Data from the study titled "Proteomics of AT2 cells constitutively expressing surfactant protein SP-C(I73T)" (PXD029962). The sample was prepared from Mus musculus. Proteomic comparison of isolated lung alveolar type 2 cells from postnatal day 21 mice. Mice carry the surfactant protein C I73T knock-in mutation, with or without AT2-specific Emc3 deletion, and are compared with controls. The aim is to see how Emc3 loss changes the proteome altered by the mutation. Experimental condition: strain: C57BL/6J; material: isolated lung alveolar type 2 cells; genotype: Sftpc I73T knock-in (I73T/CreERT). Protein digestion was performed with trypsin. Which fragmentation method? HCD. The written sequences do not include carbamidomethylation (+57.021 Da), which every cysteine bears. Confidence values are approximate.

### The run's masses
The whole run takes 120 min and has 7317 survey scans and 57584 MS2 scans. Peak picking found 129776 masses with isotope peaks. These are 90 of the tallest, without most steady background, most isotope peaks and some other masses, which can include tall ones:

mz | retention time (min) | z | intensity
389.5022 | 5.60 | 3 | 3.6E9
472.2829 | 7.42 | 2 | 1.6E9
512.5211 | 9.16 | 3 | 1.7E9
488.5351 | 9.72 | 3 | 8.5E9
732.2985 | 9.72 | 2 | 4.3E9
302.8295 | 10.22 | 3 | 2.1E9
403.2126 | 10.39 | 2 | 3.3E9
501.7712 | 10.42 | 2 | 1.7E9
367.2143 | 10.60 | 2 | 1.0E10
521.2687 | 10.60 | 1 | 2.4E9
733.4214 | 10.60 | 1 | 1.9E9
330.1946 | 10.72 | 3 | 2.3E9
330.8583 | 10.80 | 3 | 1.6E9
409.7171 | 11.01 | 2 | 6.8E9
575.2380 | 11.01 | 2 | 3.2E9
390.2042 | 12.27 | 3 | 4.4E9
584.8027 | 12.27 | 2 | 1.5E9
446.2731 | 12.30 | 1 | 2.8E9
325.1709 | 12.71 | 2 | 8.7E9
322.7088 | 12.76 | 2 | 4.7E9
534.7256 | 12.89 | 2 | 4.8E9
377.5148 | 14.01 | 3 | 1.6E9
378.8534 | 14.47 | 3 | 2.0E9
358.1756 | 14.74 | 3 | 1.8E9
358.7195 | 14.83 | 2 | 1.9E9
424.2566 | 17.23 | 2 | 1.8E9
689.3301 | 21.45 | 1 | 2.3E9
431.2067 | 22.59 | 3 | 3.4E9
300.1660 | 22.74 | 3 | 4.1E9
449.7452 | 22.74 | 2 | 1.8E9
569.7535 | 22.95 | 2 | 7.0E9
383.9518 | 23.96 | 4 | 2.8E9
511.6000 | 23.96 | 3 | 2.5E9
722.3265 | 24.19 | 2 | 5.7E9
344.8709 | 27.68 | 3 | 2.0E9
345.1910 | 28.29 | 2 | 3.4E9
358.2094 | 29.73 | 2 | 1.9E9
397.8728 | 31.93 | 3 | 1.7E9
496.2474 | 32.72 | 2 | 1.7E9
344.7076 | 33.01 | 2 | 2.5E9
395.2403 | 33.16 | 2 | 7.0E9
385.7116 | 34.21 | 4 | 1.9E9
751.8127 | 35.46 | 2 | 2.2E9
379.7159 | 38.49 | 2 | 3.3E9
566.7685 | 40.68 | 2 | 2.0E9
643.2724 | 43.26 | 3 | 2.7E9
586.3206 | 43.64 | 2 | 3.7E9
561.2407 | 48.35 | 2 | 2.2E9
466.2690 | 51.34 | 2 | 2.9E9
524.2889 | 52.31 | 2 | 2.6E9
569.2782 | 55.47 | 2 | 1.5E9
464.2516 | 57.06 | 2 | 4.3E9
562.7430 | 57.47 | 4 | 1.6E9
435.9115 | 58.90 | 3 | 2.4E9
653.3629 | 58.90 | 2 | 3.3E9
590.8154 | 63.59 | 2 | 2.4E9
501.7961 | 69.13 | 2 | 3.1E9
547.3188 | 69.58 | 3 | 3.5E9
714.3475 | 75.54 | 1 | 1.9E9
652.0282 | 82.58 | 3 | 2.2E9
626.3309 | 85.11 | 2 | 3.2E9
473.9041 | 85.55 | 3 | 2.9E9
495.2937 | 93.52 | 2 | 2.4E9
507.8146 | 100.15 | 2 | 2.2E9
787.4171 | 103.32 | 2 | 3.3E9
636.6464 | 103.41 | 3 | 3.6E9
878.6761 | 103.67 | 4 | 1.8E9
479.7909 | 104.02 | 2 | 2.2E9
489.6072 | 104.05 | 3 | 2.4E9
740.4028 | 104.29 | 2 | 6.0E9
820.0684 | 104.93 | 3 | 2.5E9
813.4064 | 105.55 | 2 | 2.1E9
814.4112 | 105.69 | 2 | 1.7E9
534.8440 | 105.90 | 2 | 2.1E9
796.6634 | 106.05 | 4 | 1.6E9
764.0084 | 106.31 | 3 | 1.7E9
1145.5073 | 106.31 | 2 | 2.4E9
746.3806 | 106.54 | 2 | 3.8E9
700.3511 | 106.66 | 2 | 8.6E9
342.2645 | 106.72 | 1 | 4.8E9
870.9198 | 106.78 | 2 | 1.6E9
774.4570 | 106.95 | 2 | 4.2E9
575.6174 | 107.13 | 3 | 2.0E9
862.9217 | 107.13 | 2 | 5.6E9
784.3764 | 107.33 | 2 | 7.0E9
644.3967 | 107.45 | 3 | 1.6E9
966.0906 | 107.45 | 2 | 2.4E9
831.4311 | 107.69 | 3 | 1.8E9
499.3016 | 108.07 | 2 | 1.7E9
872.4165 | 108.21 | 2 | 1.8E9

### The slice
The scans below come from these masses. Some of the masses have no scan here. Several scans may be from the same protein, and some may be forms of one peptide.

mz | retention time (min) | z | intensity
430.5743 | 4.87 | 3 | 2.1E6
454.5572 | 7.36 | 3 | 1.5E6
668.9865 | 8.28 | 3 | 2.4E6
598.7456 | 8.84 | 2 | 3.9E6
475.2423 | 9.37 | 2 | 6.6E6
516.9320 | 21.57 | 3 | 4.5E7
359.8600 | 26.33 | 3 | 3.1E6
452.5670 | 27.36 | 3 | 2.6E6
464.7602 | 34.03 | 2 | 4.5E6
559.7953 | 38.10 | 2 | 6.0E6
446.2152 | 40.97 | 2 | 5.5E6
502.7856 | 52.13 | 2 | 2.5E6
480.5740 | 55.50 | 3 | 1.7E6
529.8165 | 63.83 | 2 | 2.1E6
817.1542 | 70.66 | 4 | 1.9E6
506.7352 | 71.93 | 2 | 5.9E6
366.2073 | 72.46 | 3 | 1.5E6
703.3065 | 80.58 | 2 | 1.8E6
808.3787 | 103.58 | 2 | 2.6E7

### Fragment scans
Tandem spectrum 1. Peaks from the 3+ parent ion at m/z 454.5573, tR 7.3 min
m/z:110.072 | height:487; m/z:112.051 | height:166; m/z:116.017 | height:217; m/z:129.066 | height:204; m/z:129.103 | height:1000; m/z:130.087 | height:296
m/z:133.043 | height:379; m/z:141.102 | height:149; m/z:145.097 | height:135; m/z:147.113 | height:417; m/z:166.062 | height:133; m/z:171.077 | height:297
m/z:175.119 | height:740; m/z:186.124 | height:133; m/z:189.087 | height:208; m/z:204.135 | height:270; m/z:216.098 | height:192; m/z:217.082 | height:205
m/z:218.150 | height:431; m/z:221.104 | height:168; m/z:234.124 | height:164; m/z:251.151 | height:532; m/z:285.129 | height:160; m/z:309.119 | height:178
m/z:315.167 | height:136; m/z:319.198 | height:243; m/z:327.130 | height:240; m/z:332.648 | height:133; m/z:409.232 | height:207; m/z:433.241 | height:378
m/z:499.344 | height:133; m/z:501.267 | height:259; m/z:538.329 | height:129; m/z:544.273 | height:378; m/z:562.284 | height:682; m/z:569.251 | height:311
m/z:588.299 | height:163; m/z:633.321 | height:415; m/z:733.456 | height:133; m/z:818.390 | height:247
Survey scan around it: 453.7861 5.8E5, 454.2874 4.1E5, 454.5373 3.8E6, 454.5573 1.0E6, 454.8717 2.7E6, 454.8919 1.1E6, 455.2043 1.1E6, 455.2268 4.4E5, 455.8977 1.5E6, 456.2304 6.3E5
Assignments: 129.10 = y1-H2O, 147.11 = y1, 544.27 = b5, 130.09 = y1-NH3, 204.14 = y2, 501.27 = y5, 818.39 = y8, 189.09 = a2, 217.08 = b2, 588.30 = y6, 315.17 = y3-H2O, 186.12 = y2-H2O
Proposed peptide: TDAQKTESPAEGK
Estimated probability: 99%
Other contenders: nothing close
From: Matrin-3 (Matr3, Q8K310)
Probably co-isolated: IHM[Oxidation]GNCAENTAK (3+, m/z 454.54): 218.15 = y2, 251.15 = b2, 319.20 = y3, 433.24 = y4, 562.28 = y5, 569.25 = b5, 633.32 = y6

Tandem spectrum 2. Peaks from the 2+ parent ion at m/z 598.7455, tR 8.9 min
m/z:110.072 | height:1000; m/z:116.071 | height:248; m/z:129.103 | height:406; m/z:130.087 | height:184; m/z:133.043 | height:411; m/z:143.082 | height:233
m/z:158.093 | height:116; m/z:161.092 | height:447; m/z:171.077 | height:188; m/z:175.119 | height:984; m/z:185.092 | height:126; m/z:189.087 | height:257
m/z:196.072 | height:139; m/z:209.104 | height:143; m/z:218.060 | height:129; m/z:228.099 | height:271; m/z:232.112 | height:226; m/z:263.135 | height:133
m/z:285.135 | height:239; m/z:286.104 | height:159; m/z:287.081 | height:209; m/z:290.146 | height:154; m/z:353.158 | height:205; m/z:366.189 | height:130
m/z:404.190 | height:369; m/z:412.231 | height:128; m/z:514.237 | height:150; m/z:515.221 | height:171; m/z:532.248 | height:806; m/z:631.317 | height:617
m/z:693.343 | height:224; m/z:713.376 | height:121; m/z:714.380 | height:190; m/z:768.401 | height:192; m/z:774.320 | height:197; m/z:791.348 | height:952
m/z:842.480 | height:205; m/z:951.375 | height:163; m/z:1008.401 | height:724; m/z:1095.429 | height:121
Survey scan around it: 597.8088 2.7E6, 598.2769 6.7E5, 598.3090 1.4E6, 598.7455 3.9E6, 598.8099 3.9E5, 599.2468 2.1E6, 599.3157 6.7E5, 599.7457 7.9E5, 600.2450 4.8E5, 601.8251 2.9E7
Assignments: 175.12 = y1, 791.35 = y6, 532.25 = y4, 1008.40 = y8, 631.32 = y5, 161.09 = a2, 133.04 = immonium C(cam), 404.19 = y3, 228.10 = b3-H2O, 189.09 = b2, 774.32 = y6-NH3, 171.08 = b2-H2O, 515.22 = y4-NH3, 951.38 = y7, 290.15 = y2, 514.24 = y4-H2O, 218.06 = internal GC, 1095.43 = y9, 158.09 = y1-NH3
Proposed peptide: TSGCCVQNDR
Estimated probability: 99%
Other contenders: nothing close
From: Inactive rhomboid protein 2 (Rhbdf2, Q80WQ6)

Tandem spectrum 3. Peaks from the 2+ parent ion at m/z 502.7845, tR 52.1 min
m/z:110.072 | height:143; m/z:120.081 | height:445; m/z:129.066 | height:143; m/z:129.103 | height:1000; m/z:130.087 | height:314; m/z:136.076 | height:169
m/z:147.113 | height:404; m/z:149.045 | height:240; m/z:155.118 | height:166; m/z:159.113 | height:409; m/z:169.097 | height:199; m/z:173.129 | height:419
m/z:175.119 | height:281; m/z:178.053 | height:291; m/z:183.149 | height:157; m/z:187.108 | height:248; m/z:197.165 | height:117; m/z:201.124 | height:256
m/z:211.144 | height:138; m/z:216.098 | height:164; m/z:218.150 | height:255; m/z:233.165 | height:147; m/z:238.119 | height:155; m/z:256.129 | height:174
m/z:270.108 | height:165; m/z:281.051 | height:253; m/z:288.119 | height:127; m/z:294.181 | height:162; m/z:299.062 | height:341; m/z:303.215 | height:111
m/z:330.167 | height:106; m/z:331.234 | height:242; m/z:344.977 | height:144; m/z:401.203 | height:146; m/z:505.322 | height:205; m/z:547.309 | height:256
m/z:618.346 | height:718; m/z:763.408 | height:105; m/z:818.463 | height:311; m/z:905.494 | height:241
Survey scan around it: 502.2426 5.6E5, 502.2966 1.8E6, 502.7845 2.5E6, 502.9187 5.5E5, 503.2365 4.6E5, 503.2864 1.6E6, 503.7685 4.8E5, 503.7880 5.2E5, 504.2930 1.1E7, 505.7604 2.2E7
Assignments: 129.10 = y1-H2O, 618.35 = y6, 159.11 = a2, 147.11 = y1, 130.09 = y1-NH3, 818.46 = y8, 201.12 = y2-NH3, 547.31 = y5, 218.15 = y2, 187.11 = b2, 331.23 = y3, 905.49 = y9, 169.10 = b2-H2O, 256.13 = b3-H2O, 270.11 = internal ASE-H2O, 401.20 = internal IASE, 288.12 = internal ASE, 330.17 = internal SEL
Proposed peptide: VSSIASELAK
Estimated probability: 99%
Other contenders: nothing close
From: Golgb1 protein (Golgb1, B2RWW2)

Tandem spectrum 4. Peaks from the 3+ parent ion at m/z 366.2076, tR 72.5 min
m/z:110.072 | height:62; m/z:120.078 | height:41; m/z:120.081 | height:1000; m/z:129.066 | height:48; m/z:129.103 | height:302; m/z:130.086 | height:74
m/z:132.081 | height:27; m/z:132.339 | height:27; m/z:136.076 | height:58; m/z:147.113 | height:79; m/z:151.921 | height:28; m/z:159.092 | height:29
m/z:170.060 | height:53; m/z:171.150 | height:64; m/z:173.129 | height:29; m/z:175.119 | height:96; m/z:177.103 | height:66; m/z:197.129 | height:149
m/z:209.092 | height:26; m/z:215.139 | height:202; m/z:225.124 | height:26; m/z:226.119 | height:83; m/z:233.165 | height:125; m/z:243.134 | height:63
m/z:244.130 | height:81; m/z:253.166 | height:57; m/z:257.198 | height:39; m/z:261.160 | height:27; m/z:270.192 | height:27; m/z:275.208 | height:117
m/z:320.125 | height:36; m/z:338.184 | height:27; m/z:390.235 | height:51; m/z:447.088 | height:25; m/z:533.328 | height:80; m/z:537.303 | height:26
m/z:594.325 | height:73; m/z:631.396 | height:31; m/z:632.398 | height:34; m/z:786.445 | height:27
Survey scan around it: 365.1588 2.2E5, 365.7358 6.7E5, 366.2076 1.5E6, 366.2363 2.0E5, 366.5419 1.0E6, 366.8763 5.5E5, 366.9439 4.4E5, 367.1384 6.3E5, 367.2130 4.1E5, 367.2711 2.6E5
Assignments: 120.08 = immonium F, 129.10 = y1-H2O, 215.14 = internal IE-CO, 233.17 = a2, 275.21 = y2, 244.13 = internal DK, 147.11 = y1, 130.09 = y1-NH3, 594.33 = y5, 243.13 = internal IE, 390.24 = y3, 257.20 = y2-H2O, 320.13 = internal GFD, 261.16 = b2, 225.12 = internal IE-H2O, 537.30 = y4
Proposed peptide: FIEIGFDKK
Estimated probability: 99%
Other contenders: nothing close
From: Unconventional myosin-Vb (Myo5b, P21271)

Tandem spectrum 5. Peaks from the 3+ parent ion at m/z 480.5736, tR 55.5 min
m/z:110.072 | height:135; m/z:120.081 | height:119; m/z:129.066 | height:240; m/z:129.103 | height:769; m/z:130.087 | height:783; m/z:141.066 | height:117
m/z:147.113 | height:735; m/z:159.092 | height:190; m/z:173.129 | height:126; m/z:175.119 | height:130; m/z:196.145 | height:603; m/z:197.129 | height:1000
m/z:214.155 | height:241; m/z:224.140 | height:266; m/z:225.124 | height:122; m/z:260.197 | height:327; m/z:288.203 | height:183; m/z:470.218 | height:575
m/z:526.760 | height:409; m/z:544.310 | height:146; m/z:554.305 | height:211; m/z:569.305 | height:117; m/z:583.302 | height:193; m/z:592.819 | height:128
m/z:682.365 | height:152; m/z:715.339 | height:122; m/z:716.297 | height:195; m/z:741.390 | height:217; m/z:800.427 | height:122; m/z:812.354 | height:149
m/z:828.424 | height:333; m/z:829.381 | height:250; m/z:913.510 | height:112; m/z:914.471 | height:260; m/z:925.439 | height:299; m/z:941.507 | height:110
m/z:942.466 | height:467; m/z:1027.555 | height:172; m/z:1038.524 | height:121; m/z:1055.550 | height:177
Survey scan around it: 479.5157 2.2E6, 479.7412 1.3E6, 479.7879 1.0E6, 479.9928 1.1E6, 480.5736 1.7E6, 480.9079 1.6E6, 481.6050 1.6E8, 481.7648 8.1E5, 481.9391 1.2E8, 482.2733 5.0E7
Assignments: 554.31 = y4, 583.30 = y9-NH3++, 159.09 = immonium W, 288.20 = y2, 682.37 = y5, 110.07 = immonium H, 175.12 = y1
Proposed peptide: QENLSWQHELR
Estimated probability: 90%
Other contenders: nothing close
From: Golgb1 protein (Golgb1, B2RWW2)

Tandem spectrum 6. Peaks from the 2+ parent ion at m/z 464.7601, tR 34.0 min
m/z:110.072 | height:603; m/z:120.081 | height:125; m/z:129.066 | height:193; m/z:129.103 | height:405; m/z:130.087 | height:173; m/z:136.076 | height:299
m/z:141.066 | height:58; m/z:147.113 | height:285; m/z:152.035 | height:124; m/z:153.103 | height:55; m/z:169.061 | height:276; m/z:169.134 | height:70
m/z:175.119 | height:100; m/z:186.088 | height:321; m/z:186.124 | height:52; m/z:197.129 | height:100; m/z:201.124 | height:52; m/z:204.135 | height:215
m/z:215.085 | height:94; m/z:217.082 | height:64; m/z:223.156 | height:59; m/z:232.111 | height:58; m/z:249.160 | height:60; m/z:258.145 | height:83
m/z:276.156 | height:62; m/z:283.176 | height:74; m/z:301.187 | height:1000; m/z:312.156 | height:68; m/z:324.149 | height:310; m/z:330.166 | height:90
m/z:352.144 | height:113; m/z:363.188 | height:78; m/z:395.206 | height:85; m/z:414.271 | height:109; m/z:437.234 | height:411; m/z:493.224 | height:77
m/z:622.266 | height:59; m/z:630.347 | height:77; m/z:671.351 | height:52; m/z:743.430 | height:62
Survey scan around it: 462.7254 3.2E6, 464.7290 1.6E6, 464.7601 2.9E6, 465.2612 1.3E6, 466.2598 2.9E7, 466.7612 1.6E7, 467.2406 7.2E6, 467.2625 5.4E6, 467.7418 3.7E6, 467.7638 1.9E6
Assignments: 301.19 = y3, 129.10 = y1-H2O, 186.09 = b2, 147.11 = y1, 169.06 = b2-NH3, 204.14 = y2, 130.09 = y1-NH3, 414.27 = y4, 330.17 = internal LTD, 630.35 = y6, 283.18 = y3-H2O, 312.16 = internal LTD-H2O, 743.43 = y7, 186.12 = y2-H2O
Proposed peptide: GQLTDIPGK
Estimated probability: 99%
Other contenders: nothing close
From: Lysophospholipid acyltransferase 5 (Lpcat3, Q91V01)

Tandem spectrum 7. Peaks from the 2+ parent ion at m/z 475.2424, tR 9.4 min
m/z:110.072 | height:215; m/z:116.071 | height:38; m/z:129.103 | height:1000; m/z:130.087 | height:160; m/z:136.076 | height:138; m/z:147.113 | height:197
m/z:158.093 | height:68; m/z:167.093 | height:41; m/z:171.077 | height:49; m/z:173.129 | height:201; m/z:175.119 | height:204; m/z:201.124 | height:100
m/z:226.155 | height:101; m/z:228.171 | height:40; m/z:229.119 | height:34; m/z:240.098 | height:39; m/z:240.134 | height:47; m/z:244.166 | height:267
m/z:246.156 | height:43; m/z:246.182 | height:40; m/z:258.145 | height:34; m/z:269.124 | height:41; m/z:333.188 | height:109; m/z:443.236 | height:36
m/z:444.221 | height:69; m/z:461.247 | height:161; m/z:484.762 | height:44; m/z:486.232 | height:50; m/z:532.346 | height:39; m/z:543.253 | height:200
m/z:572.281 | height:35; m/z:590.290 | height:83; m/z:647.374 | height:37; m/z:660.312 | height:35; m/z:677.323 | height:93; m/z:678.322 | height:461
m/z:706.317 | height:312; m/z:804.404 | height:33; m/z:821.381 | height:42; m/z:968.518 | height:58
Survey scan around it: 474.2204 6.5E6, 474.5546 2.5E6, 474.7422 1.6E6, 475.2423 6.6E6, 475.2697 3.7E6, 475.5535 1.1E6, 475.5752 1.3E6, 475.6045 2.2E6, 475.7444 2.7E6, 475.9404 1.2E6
Assignments: 129.10 = y1-H2O, 678.32 = a6, 706.32 = b6, 244.17 = y2, 543.25 = b5, 147.11 = y1, 130.09 = y1-NH3, 136.08 = immonium Y, 226.16 = y2-H2O, 486.23 = b4, 269.12 = b2-NH3
Proposed peptide: ERAEGYPK
Estimated probability: 98%
Other contenders: nothing close
From: Alpha-N-acetylgalactosaminidase (Naga, Q9QWR8)

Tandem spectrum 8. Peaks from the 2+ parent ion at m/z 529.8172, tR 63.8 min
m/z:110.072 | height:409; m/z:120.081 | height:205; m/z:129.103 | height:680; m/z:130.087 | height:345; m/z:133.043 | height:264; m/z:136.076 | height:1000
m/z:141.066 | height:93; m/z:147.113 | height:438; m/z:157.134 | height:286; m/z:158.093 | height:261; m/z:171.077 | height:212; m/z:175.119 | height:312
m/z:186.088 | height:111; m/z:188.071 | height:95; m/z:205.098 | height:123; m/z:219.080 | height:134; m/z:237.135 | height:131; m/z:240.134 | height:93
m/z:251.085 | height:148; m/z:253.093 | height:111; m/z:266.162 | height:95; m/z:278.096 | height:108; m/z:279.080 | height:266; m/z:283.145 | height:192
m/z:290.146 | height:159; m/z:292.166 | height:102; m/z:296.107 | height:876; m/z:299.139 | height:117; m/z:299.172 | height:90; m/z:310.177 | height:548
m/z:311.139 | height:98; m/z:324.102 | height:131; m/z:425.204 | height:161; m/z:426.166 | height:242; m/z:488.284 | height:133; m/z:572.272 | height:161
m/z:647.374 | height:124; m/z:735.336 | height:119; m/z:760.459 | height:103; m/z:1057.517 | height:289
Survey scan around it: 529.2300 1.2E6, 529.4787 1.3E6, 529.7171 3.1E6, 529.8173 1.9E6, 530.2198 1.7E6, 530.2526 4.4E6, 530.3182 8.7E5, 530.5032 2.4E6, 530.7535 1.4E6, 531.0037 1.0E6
Assignments: 129.10 = y1-H2O, 147.11 = y1, 130.09 = y1-NH3, 158.09 = a2, 647.37 = y6, 186.09 = b2, 760.46 = y7, 299.17 = b3
Proposed peptide: NALLTQISAK
Estimated probability: 90%
Other contenders: nothing close
From: Golgb1 protein (Golgb1, B2RWW2)

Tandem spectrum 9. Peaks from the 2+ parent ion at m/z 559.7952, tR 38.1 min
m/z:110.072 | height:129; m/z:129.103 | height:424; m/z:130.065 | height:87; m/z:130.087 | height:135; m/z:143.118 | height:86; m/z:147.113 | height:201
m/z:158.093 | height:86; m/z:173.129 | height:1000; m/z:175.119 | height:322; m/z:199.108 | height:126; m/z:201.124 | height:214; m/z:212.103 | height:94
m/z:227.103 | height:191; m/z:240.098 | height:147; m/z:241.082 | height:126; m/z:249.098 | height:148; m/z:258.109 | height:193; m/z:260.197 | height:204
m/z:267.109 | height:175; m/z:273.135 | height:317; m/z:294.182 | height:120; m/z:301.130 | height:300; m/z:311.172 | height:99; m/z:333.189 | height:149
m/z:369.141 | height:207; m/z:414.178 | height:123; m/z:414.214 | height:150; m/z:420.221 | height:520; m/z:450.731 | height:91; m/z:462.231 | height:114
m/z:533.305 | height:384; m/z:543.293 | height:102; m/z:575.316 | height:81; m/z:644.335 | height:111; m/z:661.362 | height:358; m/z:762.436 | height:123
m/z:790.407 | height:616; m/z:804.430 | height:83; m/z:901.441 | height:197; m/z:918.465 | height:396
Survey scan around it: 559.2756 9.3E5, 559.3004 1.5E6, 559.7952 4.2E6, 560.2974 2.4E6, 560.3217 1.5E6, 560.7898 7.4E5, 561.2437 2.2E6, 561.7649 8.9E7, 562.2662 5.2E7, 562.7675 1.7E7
Assignments: 173.13 = a2, 790.41 = y7, 420.22 = y4, 918.47 = y8, 533.31 = y5, 661.36 = y6, 175.12 = y1, 201.12 = b2, 901.44 = y8-NH3, 258.11 = internal QE, 333.19 = y3, 240.10 = internal QE-H2O, 644.34 = y6-NH3, 311.17 = b3-H2O, 450.73 = y8-H2O++, 158.09 = y1-NH3
Proposed peptide: SLQEQLSSAR
Estimated probability: 99%
Other contenders: nothing close
From: Golgb1 protein (Golgb1, B2RWW2)

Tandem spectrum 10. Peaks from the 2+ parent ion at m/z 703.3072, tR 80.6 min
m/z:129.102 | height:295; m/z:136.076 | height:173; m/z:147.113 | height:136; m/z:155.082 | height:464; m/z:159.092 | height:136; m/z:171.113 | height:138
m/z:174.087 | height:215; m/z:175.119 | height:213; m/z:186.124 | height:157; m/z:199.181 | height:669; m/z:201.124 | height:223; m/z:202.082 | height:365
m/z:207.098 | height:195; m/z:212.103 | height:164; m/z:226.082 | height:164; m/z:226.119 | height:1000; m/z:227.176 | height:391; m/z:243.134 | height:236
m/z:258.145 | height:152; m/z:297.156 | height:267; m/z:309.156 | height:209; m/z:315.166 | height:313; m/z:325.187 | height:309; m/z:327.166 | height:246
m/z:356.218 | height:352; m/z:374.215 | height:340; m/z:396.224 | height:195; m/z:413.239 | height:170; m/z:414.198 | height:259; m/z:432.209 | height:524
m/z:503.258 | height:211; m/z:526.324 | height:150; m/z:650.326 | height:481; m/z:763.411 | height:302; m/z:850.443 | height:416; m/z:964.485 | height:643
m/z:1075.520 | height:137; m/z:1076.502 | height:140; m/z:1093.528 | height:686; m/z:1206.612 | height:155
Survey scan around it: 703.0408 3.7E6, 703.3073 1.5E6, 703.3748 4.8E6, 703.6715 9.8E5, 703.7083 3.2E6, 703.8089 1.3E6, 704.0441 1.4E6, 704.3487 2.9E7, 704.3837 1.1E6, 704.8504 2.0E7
Assignments: 129.10 = y1-H2O, 226.08 = b2-H2O, 258.15 = y2-NH3, 159.09 = immonium W, 147.11 = y1
Proposed peptide: ENEDGWDWVQK
Estimated probability: 60%
Other contenders: nothing close
From: Integrin alpha-9 (Itga9, B8JK39), if the peptide is right

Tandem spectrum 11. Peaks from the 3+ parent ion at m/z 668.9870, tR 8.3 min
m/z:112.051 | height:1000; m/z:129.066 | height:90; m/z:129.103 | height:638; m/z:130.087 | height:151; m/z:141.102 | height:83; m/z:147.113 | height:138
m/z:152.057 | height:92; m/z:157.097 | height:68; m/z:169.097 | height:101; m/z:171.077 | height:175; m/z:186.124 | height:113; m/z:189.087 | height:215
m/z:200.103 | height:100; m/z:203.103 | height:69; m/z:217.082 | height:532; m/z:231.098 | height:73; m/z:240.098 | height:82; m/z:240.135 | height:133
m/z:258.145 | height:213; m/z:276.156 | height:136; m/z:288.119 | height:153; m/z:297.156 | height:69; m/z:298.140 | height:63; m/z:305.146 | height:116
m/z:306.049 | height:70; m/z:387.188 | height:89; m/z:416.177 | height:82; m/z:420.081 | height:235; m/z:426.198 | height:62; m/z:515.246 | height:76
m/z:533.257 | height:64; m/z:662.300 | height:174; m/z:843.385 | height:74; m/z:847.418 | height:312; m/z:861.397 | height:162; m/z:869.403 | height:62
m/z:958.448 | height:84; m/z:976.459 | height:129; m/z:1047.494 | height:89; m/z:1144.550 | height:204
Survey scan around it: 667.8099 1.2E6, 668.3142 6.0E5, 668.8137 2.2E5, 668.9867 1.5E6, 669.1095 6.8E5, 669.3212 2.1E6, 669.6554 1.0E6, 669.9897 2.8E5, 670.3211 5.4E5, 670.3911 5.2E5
Relative to scan 1, this peptide measures about 643.29 Da heavier. Shared peaks include that scan's b2 and y1. Shifted by that mass: scan 1's y2 to 847.42 (y7 here), y5 to 1144.55 (y10 here).
Assignments: 129.10 = y1-H2O, 217.08 = b2, 847.42 = y7, 189.09 = a2, 258.15 = y2-H2O, 1144.55 = y10, 662.30 = y5, 861.40 = b8, 288.12 = b3, 130.09 = y1-NH3, 147.11 = y1, 276.16 = y2, 976.46 = y8, 186.12 = internal GK, 169.10 = internal PA, 200.10 = internal AQ, 387.19 = y3-H2O, 1047.49 = y9, 958.45 = b9, 141.10 = internal PA-CO, 416.18 = b4, 515.25 = b10++, 843.39 = b8-H2O, 231.10 = internal TE, 203.10 = y3++, 533.26 = y4, 298.14 = internal PAE
Proposed peptide: TDAQKTESPAEGKEQEEK
Estimated probability: 99%
Other contenders: nothing close
From: Matrin-3 (Matr3, Q8K310)

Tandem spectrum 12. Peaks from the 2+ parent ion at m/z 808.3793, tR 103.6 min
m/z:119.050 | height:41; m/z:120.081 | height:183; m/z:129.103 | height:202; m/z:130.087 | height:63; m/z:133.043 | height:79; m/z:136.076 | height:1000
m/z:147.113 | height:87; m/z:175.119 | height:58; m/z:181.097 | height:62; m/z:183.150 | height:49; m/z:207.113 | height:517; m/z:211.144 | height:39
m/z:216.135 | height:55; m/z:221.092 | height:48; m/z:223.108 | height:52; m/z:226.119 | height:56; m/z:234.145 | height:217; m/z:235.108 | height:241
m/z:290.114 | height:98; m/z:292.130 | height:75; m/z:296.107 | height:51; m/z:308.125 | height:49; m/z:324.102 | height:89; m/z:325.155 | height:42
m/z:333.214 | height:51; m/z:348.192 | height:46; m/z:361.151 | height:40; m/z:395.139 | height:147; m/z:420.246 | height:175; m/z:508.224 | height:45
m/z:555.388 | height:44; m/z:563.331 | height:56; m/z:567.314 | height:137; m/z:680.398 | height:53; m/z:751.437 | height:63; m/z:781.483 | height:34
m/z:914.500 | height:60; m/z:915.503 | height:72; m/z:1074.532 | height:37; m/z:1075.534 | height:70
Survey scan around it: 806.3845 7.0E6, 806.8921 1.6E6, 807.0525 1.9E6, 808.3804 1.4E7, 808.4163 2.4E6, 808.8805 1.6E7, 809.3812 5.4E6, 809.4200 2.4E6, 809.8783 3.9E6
Assignments: 136.08 = immonium Y, 207.11 = a2, 235.11 = b2, 234.15 = y2, 129.10 = y1-H2O, 120.08 = immonium F, 420.25 = y4, 395.14 = internal CYA, 567.31 = y5, 290.11 = internal YGS-H2O, 324.10 = internal YC, 147.11 = y1, 133.04 = immonium C(cam), 292.13 = b3, 751.44 = y7, 130.09 = y1-NH3, 914.50 = y8, 216.14 = y2-H2O, 680.40 = y6, 296.11 = internal YC-CO, 333.21 = y3, 308.13 = internal YGS, 221.09 = internal YG, 348.19 = internal YAL, 508.22 = internal CYAL, 361.15 = b4-H2O, 1074.53 = y9
Proposed peptide: AYGSYCYALFSVSK
Estimated probability: 99%
Other contenders: nothing close
From: Regenerating islet-derived protein 3-gamma (Reg3g, O09049)

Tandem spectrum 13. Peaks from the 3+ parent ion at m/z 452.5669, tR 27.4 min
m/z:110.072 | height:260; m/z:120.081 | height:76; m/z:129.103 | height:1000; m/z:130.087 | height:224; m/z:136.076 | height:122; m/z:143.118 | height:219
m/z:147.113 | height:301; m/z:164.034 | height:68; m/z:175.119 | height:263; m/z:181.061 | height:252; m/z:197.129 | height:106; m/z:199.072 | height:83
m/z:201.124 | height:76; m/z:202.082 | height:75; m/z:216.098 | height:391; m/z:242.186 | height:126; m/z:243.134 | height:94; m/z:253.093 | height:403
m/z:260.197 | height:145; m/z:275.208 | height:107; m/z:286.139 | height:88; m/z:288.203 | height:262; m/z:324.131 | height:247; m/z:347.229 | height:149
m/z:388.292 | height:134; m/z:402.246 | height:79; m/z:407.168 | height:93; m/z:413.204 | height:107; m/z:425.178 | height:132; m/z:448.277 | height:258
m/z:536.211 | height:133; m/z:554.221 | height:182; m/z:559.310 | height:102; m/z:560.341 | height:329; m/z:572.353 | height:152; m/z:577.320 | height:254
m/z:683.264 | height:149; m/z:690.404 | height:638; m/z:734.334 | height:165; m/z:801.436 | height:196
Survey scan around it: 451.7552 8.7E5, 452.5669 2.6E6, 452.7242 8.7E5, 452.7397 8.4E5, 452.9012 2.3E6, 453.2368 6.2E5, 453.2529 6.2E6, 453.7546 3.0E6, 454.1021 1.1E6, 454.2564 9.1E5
Assignments: 129.10 = y1-H2O, 253.09 = b2, 560.34 = y5, 147.11 = y1, 110.07 = immonium H, 324.13 = b3, 130.09 = y1-NH3, 554.22 = b5, 683.26 = b6, 388.29 = y3, 536.21 = b5-H2O, 425.18 = b4, 275.21 = y2, 407.17 = b4-H2O, 286.14 = internal LGD
Proposed peptide: DHATEELGDLKK
Estimated probability: 99%
Other contenders: nothing close
From: Golgb1 protein (Golgb1, B2RWW2)

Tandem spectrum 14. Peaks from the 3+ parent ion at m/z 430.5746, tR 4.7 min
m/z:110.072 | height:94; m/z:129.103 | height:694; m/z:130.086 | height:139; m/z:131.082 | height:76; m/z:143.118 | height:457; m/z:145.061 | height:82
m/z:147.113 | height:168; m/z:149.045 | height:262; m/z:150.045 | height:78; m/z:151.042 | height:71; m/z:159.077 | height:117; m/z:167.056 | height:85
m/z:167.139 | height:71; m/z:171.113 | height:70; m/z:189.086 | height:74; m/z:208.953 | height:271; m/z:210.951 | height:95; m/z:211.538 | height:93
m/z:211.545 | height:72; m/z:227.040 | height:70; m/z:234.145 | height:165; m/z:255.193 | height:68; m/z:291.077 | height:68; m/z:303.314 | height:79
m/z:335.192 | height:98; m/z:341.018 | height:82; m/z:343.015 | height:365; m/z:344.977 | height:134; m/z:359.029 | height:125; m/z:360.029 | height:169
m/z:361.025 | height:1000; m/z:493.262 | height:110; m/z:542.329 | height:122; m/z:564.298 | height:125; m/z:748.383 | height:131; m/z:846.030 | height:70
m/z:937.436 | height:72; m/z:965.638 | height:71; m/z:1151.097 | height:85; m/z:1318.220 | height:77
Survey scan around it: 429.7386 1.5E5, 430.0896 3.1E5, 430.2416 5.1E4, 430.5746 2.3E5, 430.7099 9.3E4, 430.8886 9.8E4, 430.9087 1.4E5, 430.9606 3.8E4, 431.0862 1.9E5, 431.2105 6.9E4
Assignments: 129.10 = y1-H2O, 143.12 = a2, 147.11 = y1, 234.15 = y2, 130.09 = y1-NH3, 748.38 = y8, 564.30 = y6, 542.33 = b5, 493.26 = y5, 335.19 = y3, 171.11 = b2
Proposed peptide: AVKKDPSASATSK
Estimated probability: 99%
Other contenders: nothing close
From: Matrin-3 (Matr3, Q8K310)

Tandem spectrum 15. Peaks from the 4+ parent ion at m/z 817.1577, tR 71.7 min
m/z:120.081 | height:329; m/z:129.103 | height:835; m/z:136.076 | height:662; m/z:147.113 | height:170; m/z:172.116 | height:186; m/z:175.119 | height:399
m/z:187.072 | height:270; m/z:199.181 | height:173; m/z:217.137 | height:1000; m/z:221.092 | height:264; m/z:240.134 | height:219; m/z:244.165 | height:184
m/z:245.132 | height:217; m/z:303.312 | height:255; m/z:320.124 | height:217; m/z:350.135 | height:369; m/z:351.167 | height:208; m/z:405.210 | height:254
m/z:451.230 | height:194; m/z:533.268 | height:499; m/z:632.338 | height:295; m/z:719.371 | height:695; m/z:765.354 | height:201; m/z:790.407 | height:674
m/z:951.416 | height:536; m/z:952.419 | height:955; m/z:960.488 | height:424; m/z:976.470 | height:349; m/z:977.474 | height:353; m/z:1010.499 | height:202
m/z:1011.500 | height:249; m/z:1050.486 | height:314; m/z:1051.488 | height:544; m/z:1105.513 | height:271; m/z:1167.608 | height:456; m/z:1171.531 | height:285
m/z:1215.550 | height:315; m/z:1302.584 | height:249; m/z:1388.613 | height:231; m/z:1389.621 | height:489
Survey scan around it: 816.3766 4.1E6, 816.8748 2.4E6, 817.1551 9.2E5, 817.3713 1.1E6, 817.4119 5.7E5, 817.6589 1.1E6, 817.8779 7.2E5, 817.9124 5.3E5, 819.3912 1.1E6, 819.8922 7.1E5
Assignments: 719.37 = y6, 790.41 = y7, 533.27 = y4, 175.12 = y1, 977.47 = y9 isotope, 976.47 = y9, 632.34 = y5, 1105.51 = y10, 405.21 = y3
Proposed peptide: SDSLRPALNSPVERPSPDLEEGEASVQTER
Estimated probability: 90%
Other contenders: nothing close
From: E3 ubiquitin-protein ligase AMFR (Amfr, Q9R049)
Probably co-isolated: MISSYVGENAEFER (2+, m/z 816.38): 245.13 = b2, 451.23 = y3, 765.35 = y6, 951.42 = y8, 1050.49 = y9

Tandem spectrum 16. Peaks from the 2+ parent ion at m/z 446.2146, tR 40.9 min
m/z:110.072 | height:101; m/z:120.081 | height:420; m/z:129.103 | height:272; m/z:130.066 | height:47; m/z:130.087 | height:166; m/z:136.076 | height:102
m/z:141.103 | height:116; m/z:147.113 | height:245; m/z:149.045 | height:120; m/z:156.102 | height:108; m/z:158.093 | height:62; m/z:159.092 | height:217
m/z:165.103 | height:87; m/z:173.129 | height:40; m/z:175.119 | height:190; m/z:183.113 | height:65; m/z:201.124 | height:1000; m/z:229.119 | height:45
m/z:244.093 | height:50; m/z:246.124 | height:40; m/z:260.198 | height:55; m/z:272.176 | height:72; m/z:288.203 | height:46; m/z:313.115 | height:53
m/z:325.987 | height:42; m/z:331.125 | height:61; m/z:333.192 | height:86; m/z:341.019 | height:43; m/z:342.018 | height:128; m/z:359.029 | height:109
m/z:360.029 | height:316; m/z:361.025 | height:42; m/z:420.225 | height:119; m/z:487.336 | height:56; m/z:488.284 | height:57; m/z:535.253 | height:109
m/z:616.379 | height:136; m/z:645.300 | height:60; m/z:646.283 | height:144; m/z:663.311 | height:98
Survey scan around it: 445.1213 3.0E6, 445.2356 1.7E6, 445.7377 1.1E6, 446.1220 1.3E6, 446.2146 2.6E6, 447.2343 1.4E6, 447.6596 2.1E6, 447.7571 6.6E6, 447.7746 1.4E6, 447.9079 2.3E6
Assignments: 201.12 = a2, 129.10 = y1-H2O, 147.11 = y1, 159.09 = immonium W, 130.09 = y1-NH3, 646.28 = y5-NH3, 420.23 = y3, 535.25 = y4, 663.31 = y5, 333.19 = y2, 331.13 = internal QDS, 645.30 = y5-H2O, 313.12 = internal QDS-H2O, 244.09 = internal QD, 229.12 = b2
Proposed peptide: DIQDSWK
Estimated probability: 99%
Other contenders: nothing close
From: Alpha-N-acetylgalactosaminidase (Naga, Q9QWR8)

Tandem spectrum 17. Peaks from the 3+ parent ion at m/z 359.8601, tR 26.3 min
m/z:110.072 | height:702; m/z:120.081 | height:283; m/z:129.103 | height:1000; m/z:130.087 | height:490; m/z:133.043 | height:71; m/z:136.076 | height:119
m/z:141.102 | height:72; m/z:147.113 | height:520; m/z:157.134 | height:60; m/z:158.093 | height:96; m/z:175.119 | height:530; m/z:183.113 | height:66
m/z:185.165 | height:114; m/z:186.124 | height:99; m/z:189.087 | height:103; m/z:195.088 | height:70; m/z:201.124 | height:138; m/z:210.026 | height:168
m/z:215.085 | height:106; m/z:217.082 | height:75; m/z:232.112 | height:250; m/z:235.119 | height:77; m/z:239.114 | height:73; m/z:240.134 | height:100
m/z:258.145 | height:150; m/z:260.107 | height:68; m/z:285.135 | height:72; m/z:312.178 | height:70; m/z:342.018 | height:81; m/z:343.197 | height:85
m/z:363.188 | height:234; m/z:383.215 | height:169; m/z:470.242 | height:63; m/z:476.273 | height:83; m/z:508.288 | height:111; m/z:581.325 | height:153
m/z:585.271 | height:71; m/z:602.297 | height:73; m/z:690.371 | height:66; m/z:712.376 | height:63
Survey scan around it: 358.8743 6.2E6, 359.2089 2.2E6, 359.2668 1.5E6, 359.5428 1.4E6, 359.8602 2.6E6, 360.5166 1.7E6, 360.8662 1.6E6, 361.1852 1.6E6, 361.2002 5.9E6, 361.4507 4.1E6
Assignments: 129.10 = y1-H2O, 147.11 = y1, 130.09 = y1-NH3, 232.11 = a2, 363.19 = y3, 258.15 = y2-H2O, 343.20 = internal KVD, 476.27 = y4, 602.30 = b5, 133.04 = a1, 585.27 = b5-NH3, 260.11 = b2, 690.37 = y6, 470.24 = b4-NH3
Proposed peptide: CVKVDLSEK
Estimated probability: 99%
Other contenders: nothing close
From: Matrin-3 (Matr3, Q8K310)

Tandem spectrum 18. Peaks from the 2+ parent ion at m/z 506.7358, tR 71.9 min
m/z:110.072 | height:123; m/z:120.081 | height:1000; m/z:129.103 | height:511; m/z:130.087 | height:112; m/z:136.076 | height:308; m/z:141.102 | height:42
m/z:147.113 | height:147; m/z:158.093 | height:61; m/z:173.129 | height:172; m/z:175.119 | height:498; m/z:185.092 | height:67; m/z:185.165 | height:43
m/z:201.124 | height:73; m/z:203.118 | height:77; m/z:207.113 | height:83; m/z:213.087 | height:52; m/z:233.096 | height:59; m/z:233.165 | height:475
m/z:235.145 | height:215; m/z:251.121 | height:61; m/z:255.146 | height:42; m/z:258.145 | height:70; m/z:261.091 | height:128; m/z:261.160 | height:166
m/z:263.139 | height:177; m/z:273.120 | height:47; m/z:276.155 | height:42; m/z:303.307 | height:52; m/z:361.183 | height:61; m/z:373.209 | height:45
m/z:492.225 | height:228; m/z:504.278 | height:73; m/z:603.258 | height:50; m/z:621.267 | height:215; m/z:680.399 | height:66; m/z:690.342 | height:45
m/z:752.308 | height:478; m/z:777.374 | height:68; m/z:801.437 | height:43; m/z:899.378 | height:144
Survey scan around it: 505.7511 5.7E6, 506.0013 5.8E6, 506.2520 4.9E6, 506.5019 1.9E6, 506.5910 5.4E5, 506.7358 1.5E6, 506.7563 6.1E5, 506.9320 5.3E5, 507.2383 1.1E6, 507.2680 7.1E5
Assignments: 120.08 = immonium F, 175.12 = y1, 752.31 = y6, 233.17 = a2, 492.23 = y4, 621.27 = y5, 261.16 = b2, 899.38 = y7, 261.09 = internal ME, 158.09 = y1-NH3, 361.18 = y3, 233.10 = internal ME-CO, 603.26 = y5-H2O, 273.12 = y2-NH3
Proposed peptide: LFMEMADR
Estimated probability: 99%
Other contenders: nothing close
From: Alpha-N-acetylgalactosaminidase (Naga, Q9QWR8)

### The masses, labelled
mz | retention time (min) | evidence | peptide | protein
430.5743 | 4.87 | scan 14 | AVKKDPSASATSK | Matr3
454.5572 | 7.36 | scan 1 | TDAQKTESPAEGK | Matr3
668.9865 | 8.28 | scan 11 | TDAQKTESPAEGKEQEEK | Matr3
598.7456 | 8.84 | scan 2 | TSGCCVQNDR | Rhbdf2
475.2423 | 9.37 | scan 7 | ERAEGYPK | Naga
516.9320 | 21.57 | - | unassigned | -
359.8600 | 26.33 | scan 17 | CVKVDLSEK | Matr3
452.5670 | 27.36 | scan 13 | DHATEELGDLKK | Golgb1
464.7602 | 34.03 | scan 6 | GQLTDIPGK | Lpcat3
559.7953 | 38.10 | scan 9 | SLQEQLSSAR | Golgb1
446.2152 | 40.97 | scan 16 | DIQDSWK | Naga
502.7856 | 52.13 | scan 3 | VSSIASELAK | Golgb1
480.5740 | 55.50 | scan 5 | QENLSWQHELR | Golgb1
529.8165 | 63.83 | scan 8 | NALLTQISAK | Golgb1
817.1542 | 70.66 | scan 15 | SDSLRPALNSPVERPSPDLEEGEASVQTER | Amfr
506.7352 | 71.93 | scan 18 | LFMEMADR | Naga
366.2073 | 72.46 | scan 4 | FIEIGFDKK | Myo5b
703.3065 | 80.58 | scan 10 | ENEDGWDWVQK (uncertain) | Itga9, if the peptide is right
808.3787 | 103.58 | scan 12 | AYGSYCYALFSVSK | Reg3g

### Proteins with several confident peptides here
- Scans 1, 11, 14 and 17: 4 peptides of Matrin-3 (Matr3, Q8K310). These scans cover residues 563-571, 612-629 and 698-710 of its 846 residues.
- Scans 3, 5, 8, 9 and 13: 5 peptides of Golgb1 protein (Golgb1, B2RWW2). These scans cover residues 1314-1323, 1490-1499, 1859-1868, 2729-2740 and 2920-2930 of its 3238 residues.
- Scans 7, 16 and 18: 3 peptides of Alpha-N-acetylgalactosaminidase (Naga, Q9QWR8). These scans cover residues 54-61, 164-171 and 217-223 of its 415 residues.